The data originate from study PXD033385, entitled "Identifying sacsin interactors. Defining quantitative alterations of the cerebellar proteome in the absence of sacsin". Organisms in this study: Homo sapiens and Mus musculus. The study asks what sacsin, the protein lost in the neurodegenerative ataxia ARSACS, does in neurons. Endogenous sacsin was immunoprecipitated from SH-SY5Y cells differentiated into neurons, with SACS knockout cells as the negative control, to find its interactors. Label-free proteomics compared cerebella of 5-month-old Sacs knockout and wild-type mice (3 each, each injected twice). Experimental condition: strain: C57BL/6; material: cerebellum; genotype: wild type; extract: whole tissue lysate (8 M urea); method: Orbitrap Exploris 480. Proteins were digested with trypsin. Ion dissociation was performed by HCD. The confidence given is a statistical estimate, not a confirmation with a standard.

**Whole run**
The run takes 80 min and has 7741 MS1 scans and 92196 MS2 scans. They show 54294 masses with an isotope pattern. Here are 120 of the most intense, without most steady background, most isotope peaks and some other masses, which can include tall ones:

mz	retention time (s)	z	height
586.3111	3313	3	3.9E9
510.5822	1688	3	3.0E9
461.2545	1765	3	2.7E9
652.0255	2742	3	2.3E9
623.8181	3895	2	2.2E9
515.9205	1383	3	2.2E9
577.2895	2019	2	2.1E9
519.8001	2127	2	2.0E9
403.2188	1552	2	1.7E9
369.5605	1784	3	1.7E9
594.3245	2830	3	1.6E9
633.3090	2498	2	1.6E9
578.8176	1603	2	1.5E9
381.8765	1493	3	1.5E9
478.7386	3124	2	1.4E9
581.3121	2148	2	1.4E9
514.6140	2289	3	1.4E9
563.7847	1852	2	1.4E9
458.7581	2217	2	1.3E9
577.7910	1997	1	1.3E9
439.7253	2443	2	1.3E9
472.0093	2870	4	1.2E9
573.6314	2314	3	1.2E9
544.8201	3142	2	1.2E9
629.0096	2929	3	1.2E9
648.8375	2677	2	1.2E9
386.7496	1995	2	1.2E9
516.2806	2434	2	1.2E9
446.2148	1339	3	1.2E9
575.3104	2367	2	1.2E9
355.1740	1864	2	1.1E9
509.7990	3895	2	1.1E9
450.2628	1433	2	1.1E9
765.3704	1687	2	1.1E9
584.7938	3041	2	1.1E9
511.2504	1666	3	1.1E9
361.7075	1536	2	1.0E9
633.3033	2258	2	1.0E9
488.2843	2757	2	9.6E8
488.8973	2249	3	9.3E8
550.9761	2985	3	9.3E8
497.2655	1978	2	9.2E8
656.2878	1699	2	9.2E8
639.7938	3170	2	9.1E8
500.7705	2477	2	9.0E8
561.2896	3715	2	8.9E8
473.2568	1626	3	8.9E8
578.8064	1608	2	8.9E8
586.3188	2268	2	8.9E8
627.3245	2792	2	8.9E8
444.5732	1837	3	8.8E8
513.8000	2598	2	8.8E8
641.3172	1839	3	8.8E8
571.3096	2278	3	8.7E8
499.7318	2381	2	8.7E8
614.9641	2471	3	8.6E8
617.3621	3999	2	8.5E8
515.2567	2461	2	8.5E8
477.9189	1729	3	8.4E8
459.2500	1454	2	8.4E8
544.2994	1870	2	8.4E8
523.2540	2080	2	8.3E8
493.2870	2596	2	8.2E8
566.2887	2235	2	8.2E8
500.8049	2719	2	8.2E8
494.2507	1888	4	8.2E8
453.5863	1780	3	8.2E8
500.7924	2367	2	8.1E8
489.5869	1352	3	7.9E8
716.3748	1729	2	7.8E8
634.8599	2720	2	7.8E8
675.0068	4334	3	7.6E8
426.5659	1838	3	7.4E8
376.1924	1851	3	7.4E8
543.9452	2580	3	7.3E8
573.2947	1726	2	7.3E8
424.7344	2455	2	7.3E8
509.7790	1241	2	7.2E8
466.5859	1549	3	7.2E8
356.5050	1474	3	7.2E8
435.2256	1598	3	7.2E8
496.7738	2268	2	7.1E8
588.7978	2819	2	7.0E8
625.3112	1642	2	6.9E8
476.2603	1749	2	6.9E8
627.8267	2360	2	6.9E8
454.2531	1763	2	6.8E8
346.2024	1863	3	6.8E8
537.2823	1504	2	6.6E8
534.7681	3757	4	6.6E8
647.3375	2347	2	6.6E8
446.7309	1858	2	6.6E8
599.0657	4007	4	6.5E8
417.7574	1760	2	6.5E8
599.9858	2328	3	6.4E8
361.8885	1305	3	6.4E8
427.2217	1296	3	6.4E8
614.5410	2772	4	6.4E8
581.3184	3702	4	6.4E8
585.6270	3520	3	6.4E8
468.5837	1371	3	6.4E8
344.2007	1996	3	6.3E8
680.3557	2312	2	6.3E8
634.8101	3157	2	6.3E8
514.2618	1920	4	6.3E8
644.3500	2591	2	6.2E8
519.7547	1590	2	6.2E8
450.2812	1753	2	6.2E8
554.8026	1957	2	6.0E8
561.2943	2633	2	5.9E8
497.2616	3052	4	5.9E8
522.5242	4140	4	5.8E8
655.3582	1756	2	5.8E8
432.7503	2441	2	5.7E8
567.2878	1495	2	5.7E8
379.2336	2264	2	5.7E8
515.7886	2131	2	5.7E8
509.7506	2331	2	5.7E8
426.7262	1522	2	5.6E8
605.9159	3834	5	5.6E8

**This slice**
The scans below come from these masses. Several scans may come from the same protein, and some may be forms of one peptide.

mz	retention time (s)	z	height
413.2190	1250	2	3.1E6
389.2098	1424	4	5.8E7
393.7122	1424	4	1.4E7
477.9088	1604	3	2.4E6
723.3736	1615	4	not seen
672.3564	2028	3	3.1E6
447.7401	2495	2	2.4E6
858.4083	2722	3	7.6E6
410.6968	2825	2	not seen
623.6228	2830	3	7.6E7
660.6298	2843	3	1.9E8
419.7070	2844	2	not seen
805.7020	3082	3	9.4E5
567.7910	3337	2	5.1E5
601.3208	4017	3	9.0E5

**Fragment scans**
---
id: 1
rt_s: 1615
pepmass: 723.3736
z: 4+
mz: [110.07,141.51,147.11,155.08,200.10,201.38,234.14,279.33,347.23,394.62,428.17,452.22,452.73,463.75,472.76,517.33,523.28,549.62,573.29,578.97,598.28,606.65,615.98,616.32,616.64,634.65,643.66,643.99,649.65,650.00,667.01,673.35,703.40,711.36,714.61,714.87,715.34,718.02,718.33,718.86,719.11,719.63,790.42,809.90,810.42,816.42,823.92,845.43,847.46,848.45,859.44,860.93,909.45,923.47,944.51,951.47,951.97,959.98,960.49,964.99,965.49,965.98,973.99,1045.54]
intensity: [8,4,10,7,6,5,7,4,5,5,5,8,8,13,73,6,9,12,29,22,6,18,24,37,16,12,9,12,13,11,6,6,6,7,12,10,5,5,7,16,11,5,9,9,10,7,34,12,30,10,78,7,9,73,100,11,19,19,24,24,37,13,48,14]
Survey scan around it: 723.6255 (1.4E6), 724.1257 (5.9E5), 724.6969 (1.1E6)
Likeliest peptide: AQRPSQVHGLRDETAAQTPGSGEAVLSK, 0.99
Annotated peaks:
- 110.07: imm. H
- 147.11: y1
- 155.08: internal PG
- 200.10: b2
- 234.14: y2
- 347.23: y3
- 452.22: internal SQVH
- 452.73: b8++
- 463.75: y10-H2O++
- 472.76: y10++
- 517.33: y5
- 523.28: y11++
- 549.62: b15+++
- 573.29: b16+++
- 615.98: b17+++
- 616.32: b17+++ 13C
- 643.99: y19+++
- 649.65: b18+++
- 673.35: b12++
- 703.40: y7
- 718.86: parent-H2O++++
- 719.11: parent-NH3++++
- 790.42: y8
- 823.92: b15++
- 847.46: y9
- 859.44: b16++
- 923.47: b17++
- 944.51: y10
- 964.99: b18-H2O++
- 965.49: y19++
- 973.99: b18++
- 1045.54: y11

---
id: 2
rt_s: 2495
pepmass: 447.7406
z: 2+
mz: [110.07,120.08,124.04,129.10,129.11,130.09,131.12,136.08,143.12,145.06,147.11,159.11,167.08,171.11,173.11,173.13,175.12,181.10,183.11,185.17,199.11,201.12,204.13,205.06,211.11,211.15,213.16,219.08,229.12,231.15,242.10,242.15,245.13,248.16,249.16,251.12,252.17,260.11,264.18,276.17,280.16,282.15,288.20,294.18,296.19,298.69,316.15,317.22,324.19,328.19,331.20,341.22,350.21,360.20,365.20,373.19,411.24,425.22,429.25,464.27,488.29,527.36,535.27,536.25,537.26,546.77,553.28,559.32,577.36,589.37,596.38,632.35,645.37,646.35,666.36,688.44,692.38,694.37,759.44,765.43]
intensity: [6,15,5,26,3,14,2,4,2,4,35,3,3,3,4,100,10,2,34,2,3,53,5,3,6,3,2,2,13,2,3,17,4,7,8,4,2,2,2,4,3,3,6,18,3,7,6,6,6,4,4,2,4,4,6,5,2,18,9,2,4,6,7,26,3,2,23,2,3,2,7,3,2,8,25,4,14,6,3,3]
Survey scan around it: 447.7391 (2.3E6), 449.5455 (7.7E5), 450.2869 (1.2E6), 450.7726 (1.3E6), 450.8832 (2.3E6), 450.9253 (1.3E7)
Likeliest peptide: EVIQMFK, 0.99
Annotated peaks:
- 120.08: imm. F
- 129.10: y1-H2O
- 130.09: y1-NH3
- 147.11: y1
- 201.12: a2
- 211.11: b2-H2O
- 229.12: b2
- 276.17: y2-H2O
- 294.18: y2
- 324.19: b3-H2O
- 341.22: internal VIQ
- 373.19: internal IQM
- 425.22: y3
- 535.27: y4-H2O
- 536.25: y4-NH3
- 553.28: y4
- 666.36: y5
- 765.43: y6

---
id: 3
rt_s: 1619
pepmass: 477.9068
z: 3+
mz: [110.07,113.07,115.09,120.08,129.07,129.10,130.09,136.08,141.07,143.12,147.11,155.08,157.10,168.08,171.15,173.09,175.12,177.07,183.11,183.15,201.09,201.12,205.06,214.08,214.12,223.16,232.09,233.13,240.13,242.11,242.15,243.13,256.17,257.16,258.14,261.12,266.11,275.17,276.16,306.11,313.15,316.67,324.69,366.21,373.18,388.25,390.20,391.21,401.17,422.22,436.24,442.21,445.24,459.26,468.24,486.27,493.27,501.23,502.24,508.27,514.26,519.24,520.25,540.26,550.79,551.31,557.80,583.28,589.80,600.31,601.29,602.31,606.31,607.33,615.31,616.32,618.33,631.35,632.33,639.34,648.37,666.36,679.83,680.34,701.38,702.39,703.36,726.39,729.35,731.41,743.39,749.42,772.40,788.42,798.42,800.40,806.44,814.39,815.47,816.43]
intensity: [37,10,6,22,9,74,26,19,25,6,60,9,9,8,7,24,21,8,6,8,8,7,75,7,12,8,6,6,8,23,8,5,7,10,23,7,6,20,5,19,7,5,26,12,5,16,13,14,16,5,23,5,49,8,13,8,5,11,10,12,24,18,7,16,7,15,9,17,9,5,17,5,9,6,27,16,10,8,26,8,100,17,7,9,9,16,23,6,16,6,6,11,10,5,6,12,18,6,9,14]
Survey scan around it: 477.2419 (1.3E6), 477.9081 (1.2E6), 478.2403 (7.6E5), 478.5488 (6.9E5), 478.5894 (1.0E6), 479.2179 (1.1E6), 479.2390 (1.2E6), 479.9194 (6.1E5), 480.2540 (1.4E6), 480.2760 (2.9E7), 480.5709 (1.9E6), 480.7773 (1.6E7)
Likeliest peptide: DRELSQALENEK, 0.99
Annotated peaks:
- 129.10: y1-H2O
- 130.09: y1-NH3
- 147.11: y1
- 258.14: y2-H2O
- 276.16: y2
- 316.67: y5++
- 373.18: a3
- 390.20: y3
- 401.17: b3
- 486.27: a4
- 501.23: y4-H2O
- 514.26: b4
- 519.24: y4
- 583.28: b5-H2O
- 601.29: b5
- 615.31: y5-NH3
- 632.33: y5
- 703.36: y6
- 729.35: b6
- 772.40: a7
- 800.40: b7
- 814.39: y7-NH3

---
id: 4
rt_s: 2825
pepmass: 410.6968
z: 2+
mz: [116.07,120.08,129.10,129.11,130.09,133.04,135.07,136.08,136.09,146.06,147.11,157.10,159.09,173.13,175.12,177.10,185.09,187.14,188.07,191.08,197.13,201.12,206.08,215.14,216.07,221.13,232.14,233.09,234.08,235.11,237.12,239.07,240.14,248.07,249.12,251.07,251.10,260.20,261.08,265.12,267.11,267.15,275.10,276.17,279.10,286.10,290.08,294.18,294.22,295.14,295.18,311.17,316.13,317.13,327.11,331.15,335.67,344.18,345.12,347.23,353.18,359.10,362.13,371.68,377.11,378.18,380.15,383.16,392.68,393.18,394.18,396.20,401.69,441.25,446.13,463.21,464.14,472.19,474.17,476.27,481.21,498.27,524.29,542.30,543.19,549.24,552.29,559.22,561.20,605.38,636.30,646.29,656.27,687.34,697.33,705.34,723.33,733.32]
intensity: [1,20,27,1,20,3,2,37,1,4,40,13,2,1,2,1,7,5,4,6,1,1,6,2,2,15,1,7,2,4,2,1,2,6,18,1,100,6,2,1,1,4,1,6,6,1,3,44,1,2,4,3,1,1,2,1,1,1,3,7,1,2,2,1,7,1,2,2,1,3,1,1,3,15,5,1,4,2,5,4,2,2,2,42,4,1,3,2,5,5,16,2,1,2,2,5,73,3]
Likeliest peptide: PSC[+57.0215]ESLK, 0.99
Annotated peaks:
- 129.10: y1-H2O
- 130.09: y1-NH3
- 133.04: imm. C(cam)
- 147.11: y1
- 157.10: a2
- 185.09: b2
- 260.20: y2
- 317.13: a3
- 327.11: b3-H2O
- 345.12: b3
- 347.23: y3
- 359.10: internal SC[+57.0215]E-H2O
- 377.11: internal SC[+57.0215]E
- 401.69: parent-H2O++
- 464.14: internal SC[+57.0215]ES
- 474.17: b4
- 476.27: y4
- 543.19: b5-H2O
- 561.20: b5
- 636.30: y5
- 656.27: b6-H2O
- 723.33: y6

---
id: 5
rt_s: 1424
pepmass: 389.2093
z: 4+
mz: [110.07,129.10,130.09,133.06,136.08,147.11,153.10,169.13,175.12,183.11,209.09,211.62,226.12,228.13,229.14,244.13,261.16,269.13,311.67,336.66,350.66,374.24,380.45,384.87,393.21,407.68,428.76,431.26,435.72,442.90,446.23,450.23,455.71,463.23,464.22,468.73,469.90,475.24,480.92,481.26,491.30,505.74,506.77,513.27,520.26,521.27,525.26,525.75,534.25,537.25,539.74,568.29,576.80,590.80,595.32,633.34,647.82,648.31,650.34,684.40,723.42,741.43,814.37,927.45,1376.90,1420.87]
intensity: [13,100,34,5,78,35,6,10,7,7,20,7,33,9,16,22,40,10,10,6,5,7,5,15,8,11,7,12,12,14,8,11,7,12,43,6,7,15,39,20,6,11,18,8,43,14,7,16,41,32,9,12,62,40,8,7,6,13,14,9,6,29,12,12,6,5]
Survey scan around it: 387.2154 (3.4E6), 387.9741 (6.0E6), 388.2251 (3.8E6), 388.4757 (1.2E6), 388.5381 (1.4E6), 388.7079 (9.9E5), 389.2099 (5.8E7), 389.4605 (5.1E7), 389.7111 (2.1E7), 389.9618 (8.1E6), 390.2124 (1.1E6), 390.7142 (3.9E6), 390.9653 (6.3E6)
Likeliest peptide: LNERHYGGLT[-18.0106]GLNK, 0.85
Annotated peaks:
- 110.07: imm. H
- 129.10: y1-H2O
- 130.09: y1-NH3
- 136.08: imm. Y
- 147.11: y1
- 228.13: b2
- 244.13: y2-NH3
- 261.16: y2
- 374.24: y3
- 431.26: y4
- 435.72: b7++
- 442.90: y12+++
- 455.71: b8-NH3++
- 464.22: b8++
- 469.90: b13+++
- 480.92: y13+++
- 513.27: b4
- 521.27: y10++
- 537.25: internal NERH
- 590.80: b11++
- 650.34: b5
- 684.40: y7
- 723.42: y8-H2O
- 741.43: y8
- 927.45: b8

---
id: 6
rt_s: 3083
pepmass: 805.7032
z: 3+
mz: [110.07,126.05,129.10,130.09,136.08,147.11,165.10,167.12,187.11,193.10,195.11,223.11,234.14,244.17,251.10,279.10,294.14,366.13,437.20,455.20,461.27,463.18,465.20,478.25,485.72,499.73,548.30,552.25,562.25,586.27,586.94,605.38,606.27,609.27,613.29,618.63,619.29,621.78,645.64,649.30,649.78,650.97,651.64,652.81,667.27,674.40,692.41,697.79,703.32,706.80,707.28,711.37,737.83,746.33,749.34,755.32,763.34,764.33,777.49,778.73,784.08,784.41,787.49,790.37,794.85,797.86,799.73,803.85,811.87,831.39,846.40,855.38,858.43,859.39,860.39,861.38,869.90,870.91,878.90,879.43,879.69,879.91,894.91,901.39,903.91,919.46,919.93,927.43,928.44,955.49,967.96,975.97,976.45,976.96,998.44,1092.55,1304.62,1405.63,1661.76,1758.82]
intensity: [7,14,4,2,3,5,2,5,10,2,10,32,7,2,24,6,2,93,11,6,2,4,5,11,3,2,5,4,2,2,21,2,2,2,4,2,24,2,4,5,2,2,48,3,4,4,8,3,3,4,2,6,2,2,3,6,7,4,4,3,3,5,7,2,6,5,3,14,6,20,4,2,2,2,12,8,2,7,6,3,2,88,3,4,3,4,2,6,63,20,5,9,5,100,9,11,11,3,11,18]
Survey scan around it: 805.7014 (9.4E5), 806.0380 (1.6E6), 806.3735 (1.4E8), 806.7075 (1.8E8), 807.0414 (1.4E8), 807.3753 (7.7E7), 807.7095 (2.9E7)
Likeliest peptide: SYDVPPPPM[+15.9949]E[-18.0106]PDHPFYSNISK, 0.65; else SYDVPP[+15.9949]PPME[-18.0106]PDHPFYSNISK, 0.10; else SYDVPPP[+15.9949]PME[-18.0106]PDHPFYSNISK, 0.05
These differ only in where the modification sits.
Annotated peaks for the first candidate:
- 110.07: imm. H
- 129.10: y1-H2O
- 130.09: y1-NH3
- 136.08: imm. Y
- 147.11: y1
- 223.11: a2
- 234.14: y2
- 251.10: b2
- 366.13: b3
- 437.20: a4
- 461.27: y4
- 465.20: b4
- 478.25: y8++
- 548.30: y5
- 562.25: b5
- 609.27: internal PFYSN
- 652.81: y11++
- 711.37: y6
- 858.43: y7
- 869.90: y15-H2O++
- 878.90: y15++
- 927.43: y16++
- 955.49: y8
- 1092.55: y9
- 1304.62: y11

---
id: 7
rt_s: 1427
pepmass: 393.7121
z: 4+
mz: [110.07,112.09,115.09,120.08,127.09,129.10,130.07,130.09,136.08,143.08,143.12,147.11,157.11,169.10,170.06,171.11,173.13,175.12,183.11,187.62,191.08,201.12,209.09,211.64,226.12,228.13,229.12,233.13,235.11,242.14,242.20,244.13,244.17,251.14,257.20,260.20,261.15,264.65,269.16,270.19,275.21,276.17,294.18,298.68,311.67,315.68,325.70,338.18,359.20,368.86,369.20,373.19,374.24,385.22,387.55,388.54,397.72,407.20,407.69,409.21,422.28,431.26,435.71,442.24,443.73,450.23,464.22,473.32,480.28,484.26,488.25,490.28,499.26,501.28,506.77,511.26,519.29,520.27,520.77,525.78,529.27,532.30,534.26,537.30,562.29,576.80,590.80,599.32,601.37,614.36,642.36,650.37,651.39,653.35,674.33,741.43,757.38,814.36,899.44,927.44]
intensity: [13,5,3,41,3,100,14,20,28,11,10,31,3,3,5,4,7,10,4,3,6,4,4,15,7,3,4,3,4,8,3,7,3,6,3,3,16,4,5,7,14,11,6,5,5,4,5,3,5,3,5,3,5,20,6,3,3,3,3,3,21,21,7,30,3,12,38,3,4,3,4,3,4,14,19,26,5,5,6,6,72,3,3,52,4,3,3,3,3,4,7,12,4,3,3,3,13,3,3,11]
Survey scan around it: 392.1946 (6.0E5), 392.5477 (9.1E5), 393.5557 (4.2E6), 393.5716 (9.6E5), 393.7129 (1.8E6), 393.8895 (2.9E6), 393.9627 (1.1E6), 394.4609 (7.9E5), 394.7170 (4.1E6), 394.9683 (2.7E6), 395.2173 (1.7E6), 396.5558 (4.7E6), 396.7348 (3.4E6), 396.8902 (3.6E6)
Relative to scan 5, the neutral mass is about 18.01 Da heavier. Recurring here: that scan's b2, b7++, b8, b8++, y1, y2, y3 and y4.
Likeliest peptide: LNERHYGGLTGLNK, 0.99
Annotated peaks:
- 110.07: imm. H
- 112.09: imm. R-NH3
- 129.10: y1-H2O
- 130.09: y1-NH3
- 136.08: imm. Y
- 147.11: y1
- 187.62: y3++
- 228.13: b2
- 244.13: y2-NH3
- 261.15: y2
- 374.24: y3
- 407.20: b6++
- 431.26: y4
- 435.71: b7++
- 464.22: b8++
- 520.77: b9++
- 562.29: b10-H2O++
- 590.80: b11-H2O++
- 599.32: y11-H2O++
- 741.43: y8-H2O
- 899.44: a8
- 927.44: b8

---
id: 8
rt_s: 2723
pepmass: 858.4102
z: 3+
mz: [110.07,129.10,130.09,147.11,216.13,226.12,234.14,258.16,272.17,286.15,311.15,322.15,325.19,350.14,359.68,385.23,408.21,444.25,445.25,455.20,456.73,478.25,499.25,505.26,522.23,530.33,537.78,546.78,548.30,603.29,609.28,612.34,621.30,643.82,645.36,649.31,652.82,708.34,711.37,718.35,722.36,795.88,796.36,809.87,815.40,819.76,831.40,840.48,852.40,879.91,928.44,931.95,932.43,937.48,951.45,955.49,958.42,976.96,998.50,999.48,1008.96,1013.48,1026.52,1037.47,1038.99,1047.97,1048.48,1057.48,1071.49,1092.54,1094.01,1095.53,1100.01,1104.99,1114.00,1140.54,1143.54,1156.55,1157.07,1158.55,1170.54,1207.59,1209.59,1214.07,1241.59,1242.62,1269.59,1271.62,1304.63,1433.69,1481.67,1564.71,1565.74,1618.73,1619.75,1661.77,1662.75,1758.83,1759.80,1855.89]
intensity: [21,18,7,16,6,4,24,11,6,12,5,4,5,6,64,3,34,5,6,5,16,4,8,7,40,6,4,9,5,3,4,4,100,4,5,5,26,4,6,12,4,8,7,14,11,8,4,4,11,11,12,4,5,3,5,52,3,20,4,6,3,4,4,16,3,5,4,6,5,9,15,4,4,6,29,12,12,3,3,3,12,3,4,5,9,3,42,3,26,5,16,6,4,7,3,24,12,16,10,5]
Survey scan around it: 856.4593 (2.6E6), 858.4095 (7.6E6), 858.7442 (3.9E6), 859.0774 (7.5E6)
Likeliest peptide: RSYDVPPPPMEPDHPFYSNISK, 0.99
Annotated peaks:
- 110.07: imm. H
- 129.10: y1-H2O
- 130.09: y1-NH3
- 147.11: y1
- 216.13: y2-H2O
- 234.14: y2
- 311.15: b5++
- 359.68: b6++
- 408.21: b7++
- 444.25: y4-NH3
- 455.20: internal PPME
- 456.73: b8++
- 478.25: y8++
- 505.26: b9++
- 522.23: b4
- 537.78: y9-H2O++
- 546.78: y9++
- 548.30: y5
- 603.29: b5-H2O
- 621.30: b5
- 643.82: y11-H2O++
- 652.82: y11++
- 708.34: y12-H2O++
- 711.37: y6
- 718.35: b6
- 722.36: internal PFYSNI
- 809.87: b14++
- 815.40: b7
- 852.40: parent-H2O+++
- 879.91: y15++
- 928.44: y16++
- 937.48: y8-H2O
- 955.49: y8
- 976.96: y17++
- 1047.97: b18-H2O++
- 1092.54: y9
- 1104.99: b19-H2O++
- 1114.00: b19++
- 1140.54: b10
- 1156.55: y20-H2O++
- 1170.54: b20++
- 1207.59: y10
- 1214.07: b21++
- 1241.59: a11
- 1269.59: b11
- 1304.63: y11
- 1481.67: b13
- 1564.71: y13
- 1618.73: b14
- 1661.77: y14
- 1758.83: y15
- 1855.89: y16

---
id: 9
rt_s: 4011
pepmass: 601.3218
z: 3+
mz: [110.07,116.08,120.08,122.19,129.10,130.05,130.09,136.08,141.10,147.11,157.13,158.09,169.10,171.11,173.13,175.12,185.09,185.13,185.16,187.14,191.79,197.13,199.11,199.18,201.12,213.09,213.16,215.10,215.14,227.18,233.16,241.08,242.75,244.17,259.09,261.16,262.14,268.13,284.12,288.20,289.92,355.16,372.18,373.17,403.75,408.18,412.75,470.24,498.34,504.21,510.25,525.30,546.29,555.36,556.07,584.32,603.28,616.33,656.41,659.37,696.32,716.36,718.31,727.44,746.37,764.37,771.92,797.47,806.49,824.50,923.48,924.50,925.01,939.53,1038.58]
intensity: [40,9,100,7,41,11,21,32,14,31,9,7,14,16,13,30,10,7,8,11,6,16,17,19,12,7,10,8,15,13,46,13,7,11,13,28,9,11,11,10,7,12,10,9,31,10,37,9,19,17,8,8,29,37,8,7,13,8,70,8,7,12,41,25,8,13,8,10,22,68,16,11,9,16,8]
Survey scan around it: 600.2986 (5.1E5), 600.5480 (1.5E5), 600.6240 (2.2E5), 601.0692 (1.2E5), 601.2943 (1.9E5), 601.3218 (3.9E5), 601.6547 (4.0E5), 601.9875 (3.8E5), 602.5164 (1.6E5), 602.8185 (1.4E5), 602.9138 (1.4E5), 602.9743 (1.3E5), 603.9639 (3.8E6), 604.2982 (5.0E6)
Likeliest peptide: LFPTSSMVDPATGPLLR, 0.99
Annotated peaks:
- 120.08: imm. F
- 141.10: internal PA-CO
- 158.09: y1-NH3
- 169.10: internal PA
- 171.11: internal PT-CO
- 175.12: y1
- 185.09: internal DP-CO
- 199.11: internal PT
- 199.18: internal LL-CO
- 213.09: internal DP
- 215.10: internal VD
- 227.18: internal LL
- 233.16: a2
- 261.16: b2
- 284.12: internal DPA
- 288.20: y2
- 373.17: internal PTSS
- 403.75: y8-H2O++
- 412.75: y8++
- 498.34: y4
- 504.21: internal PTSSM
- 546.29: b5
- 555.36: y5
- 656.41: y6
- 727.44: y7
- 746.37: b7-H2O
- 764.37: b7
- 806.49: y8-H2O
- 824.50: y8
- 939.53: y9
- 1038.58: y10

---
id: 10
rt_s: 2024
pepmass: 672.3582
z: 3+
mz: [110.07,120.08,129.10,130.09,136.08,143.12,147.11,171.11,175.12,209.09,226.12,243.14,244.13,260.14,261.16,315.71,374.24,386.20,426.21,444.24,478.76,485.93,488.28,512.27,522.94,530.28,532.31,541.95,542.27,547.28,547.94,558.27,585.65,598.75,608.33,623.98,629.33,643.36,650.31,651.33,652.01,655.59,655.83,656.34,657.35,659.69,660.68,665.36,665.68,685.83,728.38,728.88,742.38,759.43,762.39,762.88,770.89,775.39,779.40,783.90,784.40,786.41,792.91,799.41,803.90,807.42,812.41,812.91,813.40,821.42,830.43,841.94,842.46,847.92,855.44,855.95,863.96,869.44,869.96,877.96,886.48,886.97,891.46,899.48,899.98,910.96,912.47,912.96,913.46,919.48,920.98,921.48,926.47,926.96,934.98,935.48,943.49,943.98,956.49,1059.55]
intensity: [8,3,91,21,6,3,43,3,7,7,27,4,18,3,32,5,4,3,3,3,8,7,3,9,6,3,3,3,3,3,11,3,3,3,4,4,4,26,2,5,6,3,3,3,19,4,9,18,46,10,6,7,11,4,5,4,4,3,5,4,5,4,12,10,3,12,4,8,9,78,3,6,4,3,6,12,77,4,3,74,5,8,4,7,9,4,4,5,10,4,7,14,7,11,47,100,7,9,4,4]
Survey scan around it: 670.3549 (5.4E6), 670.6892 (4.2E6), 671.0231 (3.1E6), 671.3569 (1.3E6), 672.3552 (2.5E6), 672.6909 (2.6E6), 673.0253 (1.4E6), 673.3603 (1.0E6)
Compared with scan 7, this peptide measures about 443.23 Da heavier. The peaks in common include scan 7's y1, y2 and y3. Shifted by that mass, divided by the ion's charge: that scan's b8++ to 685.83 (b11++ here), b9++ to 742.38 (b12++ here).
Likeliest peptide: TWRLNERHYGGLTGLNK, 0.99
Annotated peaks:
- 110.07: imm. H
- 129.10: y1-H2O
- 130.09: y1-NH3
- 136.08: imm. Y
- 147.11: y1
- 243.14: y2-H2O
- 244.13: y2-NH3
- 260.14: a2
- 261.16: y2
- 374.24: y3
- 386.20: internal TGLN
- 444.24: b3
- 478.76: b7++
- 530.28: y10++
- 532.31: y5
- 547.28: b8++
- 608.33: y11++
- 685.83: b11++
- 742.38: b12++
- 759.43: y8
- 783.90: b13-H2O++
- 784.40: b13-H2O++ 13C
- 786.41: y14++
- 792.91: b13++
- 812.41: b14-H2O++
- 812.91: b14-NH3++
- 821.42: b14++
- 855.95: y15-NH3++
- 869.44: b15-NH3++
- 877.96: b15++
- 926.47: b16-NH3++
- 934.98: b16++
- 935.48: b16++ 13C
- 956.49: b7
- 1059.55: y10

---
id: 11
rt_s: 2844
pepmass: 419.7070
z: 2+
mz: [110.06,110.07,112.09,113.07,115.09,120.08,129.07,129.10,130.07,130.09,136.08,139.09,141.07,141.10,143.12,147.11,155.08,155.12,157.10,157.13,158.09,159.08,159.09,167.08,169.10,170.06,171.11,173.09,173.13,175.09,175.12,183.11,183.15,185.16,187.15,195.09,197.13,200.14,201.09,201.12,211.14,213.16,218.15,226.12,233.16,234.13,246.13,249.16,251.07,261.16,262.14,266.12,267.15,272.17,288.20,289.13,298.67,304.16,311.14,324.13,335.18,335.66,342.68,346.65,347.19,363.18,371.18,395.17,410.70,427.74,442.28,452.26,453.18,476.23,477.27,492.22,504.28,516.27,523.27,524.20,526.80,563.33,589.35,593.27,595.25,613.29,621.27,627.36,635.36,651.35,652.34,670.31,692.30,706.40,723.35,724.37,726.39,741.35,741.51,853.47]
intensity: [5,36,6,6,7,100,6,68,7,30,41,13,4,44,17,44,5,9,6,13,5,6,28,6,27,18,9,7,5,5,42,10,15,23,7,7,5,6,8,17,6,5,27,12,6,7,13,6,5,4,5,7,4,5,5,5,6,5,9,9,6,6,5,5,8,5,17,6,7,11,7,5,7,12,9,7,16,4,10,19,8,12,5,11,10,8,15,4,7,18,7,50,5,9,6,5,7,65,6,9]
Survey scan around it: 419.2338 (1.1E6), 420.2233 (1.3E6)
Likeliest peptide: PAGHEEAK, 0.99
Annotated peaks:
- 110.07: imm. H
- 129.10: y1-H2O
- 130.09: y1-NH3
- 141.10: a2
- 147.11: y1
- 169.10: b2
- 200.14: y2-H2O
- 201.12: y2-NH3
- 218.15: y2
- 226.12: b3
- 266.12: internal AGH
- 311.14: b6++
- 324.13: internal GHE
- 335.18: a4
- 335.66: y6++
- 346.65: b7++
- 347.19: y3
- 363.18: b4
- 371.18: y7++
- 395.17: internal AGHE
- 410.70: parent-H2O++
- 453.18: internal GHEE
- 476.23: y4
- 492.22: b5
- 613.29: y5
- 621.27: b6
- 670.31: y6
- 692.30: b7
- 723.35: y7-H2O
- 741.35: y7

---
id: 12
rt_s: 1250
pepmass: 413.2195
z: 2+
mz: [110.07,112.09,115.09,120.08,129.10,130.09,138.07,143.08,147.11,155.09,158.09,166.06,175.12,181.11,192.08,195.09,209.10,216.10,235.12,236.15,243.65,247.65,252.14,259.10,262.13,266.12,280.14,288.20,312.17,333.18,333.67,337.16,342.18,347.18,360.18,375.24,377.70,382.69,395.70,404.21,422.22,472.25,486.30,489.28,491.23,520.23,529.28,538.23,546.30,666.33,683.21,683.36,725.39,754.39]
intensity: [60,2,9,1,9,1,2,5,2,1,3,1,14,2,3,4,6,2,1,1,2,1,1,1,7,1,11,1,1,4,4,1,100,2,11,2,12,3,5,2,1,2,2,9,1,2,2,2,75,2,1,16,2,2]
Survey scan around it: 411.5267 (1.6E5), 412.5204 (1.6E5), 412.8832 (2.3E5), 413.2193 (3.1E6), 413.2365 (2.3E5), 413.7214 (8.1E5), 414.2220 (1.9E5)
Likeliest peptide: AAHGNSLR, 0.99
Annotated peaks:
- 110.07: imm. H
- 112.09: imm. R-NH3
- 115.09: a2
- 143.08: b2
- 158.09: y1-NH3
- 175.12: y1
- 181.11: internal AH-CO
- 195.09: internal HG
- 209.10: internal AH
- 252.14: a3
- 259.10: internal GNS
- 262.13: b3-H2O
- 280.14: b3
- 288.20: y2
- 333.18: y6-H2O++
- 333.67: y6-NH3++
- 337.16: b4
- 342.18: y6++
- 375.24: y3
- 377.70: y7++
- 404.21: parent-H2O++
- 472.25: y4-NH3
- 489.28: y4
- 520.23: b6-H2O
- 529.28: y5-NH3
- 538.23: b6
- 546.30: y5
- 666.33: y6-NH3
- 683.36: y6
- 754.39: y7

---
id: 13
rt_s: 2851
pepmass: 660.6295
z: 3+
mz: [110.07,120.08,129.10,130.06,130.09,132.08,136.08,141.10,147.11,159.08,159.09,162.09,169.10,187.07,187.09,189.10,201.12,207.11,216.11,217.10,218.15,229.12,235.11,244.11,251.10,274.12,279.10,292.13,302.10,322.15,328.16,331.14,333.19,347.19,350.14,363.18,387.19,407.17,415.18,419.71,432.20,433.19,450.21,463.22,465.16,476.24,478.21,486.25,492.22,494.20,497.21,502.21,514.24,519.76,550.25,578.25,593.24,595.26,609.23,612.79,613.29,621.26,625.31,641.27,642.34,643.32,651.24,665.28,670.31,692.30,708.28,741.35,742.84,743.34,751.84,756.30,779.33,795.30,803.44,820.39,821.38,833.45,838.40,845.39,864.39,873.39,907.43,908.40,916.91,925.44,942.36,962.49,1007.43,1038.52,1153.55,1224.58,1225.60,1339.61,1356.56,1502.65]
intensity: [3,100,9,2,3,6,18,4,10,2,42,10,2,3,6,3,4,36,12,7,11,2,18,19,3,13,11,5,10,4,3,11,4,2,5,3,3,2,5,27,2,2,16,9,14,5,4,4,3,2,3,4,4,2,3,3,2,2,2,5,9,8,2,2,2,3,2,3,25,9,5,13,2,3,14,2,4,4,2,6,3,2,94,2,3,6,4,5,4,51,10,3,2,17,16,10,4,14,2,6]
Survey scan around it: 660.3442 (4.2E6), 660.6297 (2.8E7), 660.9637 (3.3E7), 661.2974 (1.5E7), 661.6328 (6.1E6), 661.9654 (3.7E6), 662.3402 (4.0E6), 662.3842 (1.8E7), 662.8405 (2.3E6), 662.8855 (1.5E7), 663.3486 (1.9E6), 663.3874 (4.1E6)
Relative to scan 11, the neutral mass is about 1141.47 Da heavier. Shared peaks include scan 11's y1, y2, y3, y4, y5, y6 and y7.
Likeliest peptide: FSGWYDADLSPAGHEEAK, 0.99
Annotated peaks:
- 110.07: imm. H
- 120.08: imm. F
- 129.10: y1-H2O
- 130.09: y1-NH3
- 136.08: imm. Y
- 141.10: internal PA-CO
- 147.11: y1
- 159.08: internal DA-CO
- 159.09: imm. W
- 169.10: internal PA
- 187.07: internal DA
- 201.12: y2-NH3
- 207.11: a2
- 216.11: internal GW-CO
- 217.10: b2-H2O
- 218.15: y2
- 229.12: internal DL
- 235.11: b2
- 244.11: internal GW
- 251.10: internal YD-CO
- 274.12: b3-H2O
- 279.10: internal YD
- 292.13: b3
- 302.10: internal DAD
- 331.14: internal SGW
- 347.19: y3
- 363.18: internal PAGH
- 387.19: internal ADLS
- 407.17: internal GWY
- 419.71: y8++
- 450.21: a4
- 463.22: y9++
- 465.16: internal YDAD
- 476.24: y4
- 478.21: b4
- 492.22: internal PAGHE
- 494.20: internal SGWY
- 519.76: y10++
- 612.79: y12++
- 613.29: y5
- 621.26: internal PAGHEE
- 641.27: b5
- 670.31: y6
- 741.35: y7
- 742.84: y14-H2O++
- 743.34: y14-H2O++ 13C
- 751.84: y14++
- 756.30: b6
- 820.39: y8-H2O
- 821.38: y8-NH3
- 838.40: y8
- 864.39: y16-H2O++
- 873.39: y16++
- 907.43: y9-H2O
- 916.91: y17++
- 925.44: y9
- 942.36: b8
- 1038.52: y10
- 1153.55: y11
- 1224.58: y12
- 1339.61: y13

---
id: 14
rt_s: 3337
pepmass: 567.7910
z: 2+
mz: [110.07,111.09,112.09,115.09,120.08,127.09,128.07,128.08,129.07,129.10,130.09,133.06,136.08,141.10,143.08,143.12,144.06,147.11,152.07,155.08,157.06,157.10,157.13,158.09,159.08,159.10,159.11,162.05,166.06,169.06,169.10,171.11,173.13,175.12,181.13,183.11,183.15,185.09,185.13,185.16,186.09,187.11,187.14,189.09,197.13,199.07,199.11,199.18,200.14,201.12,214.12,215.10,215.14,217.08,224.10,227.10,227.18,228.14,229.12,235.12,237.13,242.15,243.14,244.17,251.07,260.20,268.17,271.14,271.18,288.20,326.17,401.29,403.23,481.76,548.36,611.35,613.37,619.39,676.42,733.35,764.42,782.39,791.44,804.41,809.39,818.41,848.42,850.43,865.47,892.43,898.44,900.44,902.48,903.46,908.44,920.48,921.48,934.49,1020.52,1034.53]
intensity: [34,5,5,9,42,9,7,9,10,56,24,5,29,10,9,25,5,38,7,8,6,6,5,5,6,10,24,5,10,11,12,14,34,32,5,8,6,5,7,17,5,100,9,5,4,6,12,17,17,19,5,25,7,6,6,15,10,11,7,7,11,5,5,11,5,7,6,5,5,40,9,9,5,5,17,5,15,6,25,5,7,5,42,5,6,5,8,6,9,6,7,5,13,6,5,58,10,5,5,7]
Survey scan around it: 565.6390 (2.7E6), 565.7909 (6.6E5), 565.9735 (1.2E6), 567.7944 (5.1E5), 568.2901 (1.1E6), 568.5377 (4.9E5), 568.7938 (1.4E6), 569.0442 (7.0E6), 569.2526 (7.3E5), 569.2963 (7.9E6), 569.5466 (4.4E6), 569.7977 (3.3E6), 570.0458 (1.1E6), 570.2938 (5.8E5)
Likeliest peptide: DVEDGAFLLR, 0.99
Annotated peaks:
- 112.09: imm. R-NH3
- 120.08: imm. F
- 158.09: y1-NH3
- 175.12: y1
- 187.11: a2
- 215.10: b2
- 271.18: y2-NH3
- 288.20: y2
- 401.29: y3
- 548.36: y4
- 619.39: y5
- 676.42: y6
- 791.44: y7
- 902.48: y8-H2O
- 903.46: y8-NH3
- 920.48: y8

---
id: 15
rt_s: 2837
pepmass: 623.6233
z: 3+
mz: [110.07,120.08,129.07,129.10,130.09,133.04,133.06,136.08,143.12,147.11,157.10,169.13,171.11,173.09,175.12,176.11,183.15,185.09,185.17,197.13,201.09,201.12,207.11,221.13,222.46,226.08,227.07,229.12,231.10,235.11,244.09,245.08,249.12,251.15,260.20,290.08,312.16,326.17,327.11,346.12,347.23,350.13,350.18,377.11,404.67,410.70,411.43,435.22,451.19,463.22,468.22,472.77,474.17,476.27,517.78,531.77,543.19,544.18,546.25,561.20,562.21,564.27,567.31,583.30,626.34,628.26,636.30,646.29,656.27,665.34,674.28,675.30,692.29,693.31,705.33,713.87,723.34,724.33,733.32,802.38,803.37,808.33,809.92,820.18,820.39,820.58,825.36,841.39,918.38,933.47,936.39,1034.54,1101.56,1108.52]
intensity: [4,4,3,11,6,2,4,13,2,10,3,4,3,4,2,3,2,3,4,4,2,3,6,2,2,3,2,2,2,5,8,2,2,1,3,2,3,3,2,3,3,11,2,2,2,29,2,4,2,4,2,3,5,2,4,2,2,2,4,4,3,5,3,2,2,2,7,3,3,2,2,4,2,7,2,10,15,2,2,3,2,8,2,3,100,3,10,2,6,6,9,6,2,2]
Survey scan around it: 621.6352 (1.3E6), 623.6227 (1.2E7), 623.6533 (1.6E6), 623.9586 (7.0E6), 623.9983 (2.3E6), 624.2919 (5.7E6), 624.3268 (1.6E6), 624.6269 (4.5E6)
Compared with scan 4, this peptide measures about 1048.47 Da heavier. Recurring here: scan 4's y1, y2, y3, y4, y5 and y6.
Likeliest peptide: YADLTEDQLPSC[+57.0215]ESLK, 0.99
Annotated peaks:
- 129.10: y1-H2O
- 130.09: y1-NH3
- 133.04: imm. C(cam)
- 136.08: imm. Y
- 147.11: y1
- 157.10: internal PS-CO
- 185.09: internal PS
- 201.12: internal SL
- 207.11: a2
- 227.07: internal ED-H2O
- 229.12: internal DL
- 231.10: internal TE
- 235.11: b2
- 244.09: internal DQ
- 245.08: internal ED
- 260.20: y2
- 290.08: internal C[+57.0215]E
- 346.12: internal TED
- 347.23: y3
- 350.13: b3
- 377.11: internal SC[+57.0215]E
- 410.70: y7++
- 435.22: a4
- 463.22: b4
- 476.27: y4
- 546.25: b5-H2O
- 561.20: internal PSC[+57.0215]ES
- 564.27: b5
- 636.30: y5
- 674.28: internal PSC[+57.0215]ESL
- 675.30: b6-H2O
- 693.31: b6
- 705.33: y6-H2O
- 723.34: y6
- 802.38: y7-H2O
- 803.37: y7-NH3
- 808.33: b7
- 820.39: y7
- 918.38: b8-H2O
- 933.47: y8
- 936.39: b8

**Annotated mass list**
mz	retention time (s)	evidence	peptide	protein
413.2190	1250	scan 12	AAHGNSLR	Pgam1 (or a close relative)
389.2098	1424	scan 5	LNERHYGGLT[-18.0106]GLNK	Pgam1 (or a close relative)
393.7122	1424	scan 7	LNERHYGGLTGLNK	Pgam1 (or a close relative)
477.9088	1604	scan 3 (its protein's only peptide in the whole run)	DRELSQALENEK	Golgb1 (rests on one peptide)
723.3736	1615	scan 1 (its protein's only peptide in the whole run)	AQRPSQVHGLRDETAAQTPGSGEAVLSK	Mia3 (rests on one peptide)
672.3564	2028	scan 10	TWRLNERHYGGLTGLNK	Pgam1 (or a close relative)
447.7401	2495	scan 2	EVIQMFK	Glb1
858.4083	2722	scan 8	RSYDVPPPPMEPDHPFYSNISK	Pgam1 (or a close relative)
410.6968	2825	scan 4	PSC[+57.0215]ESLK	Pgam1
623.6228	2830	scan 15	YADLTEDQLPSC[+57.0215]ESLK	Pgam1
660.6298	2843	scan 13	FSGWYDADLSPAGHEEAK	Pgam1
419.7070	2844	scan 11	PAGHEEAK	Pgam1 (or a close relative)
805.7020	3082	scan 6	SYDVPPPPM[+15.9949]E[-18.0106]PDHPFYSNISK (uncertain)	Pgam1 (or a close relative), if the peptide is right
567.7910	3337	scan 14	DVEDGAFLLR	Skt (or a close relative)
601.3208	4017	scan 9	LFPTSSMVDPATGPLLR	Rims4

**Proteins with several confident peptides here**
- Scans 4, 5, 7, 8, 10, 11, 12, 13 and 15: 8 peptides of Phosphoglycerate mutase 1 (Pgam1, Q9DBJ1). These scans cover residues 22-39, 84-100, 117-138, 142-157 and 184-191 of its 254 residues. 5 of the peptides could also come from a close relative. Scan 6 may belong here too.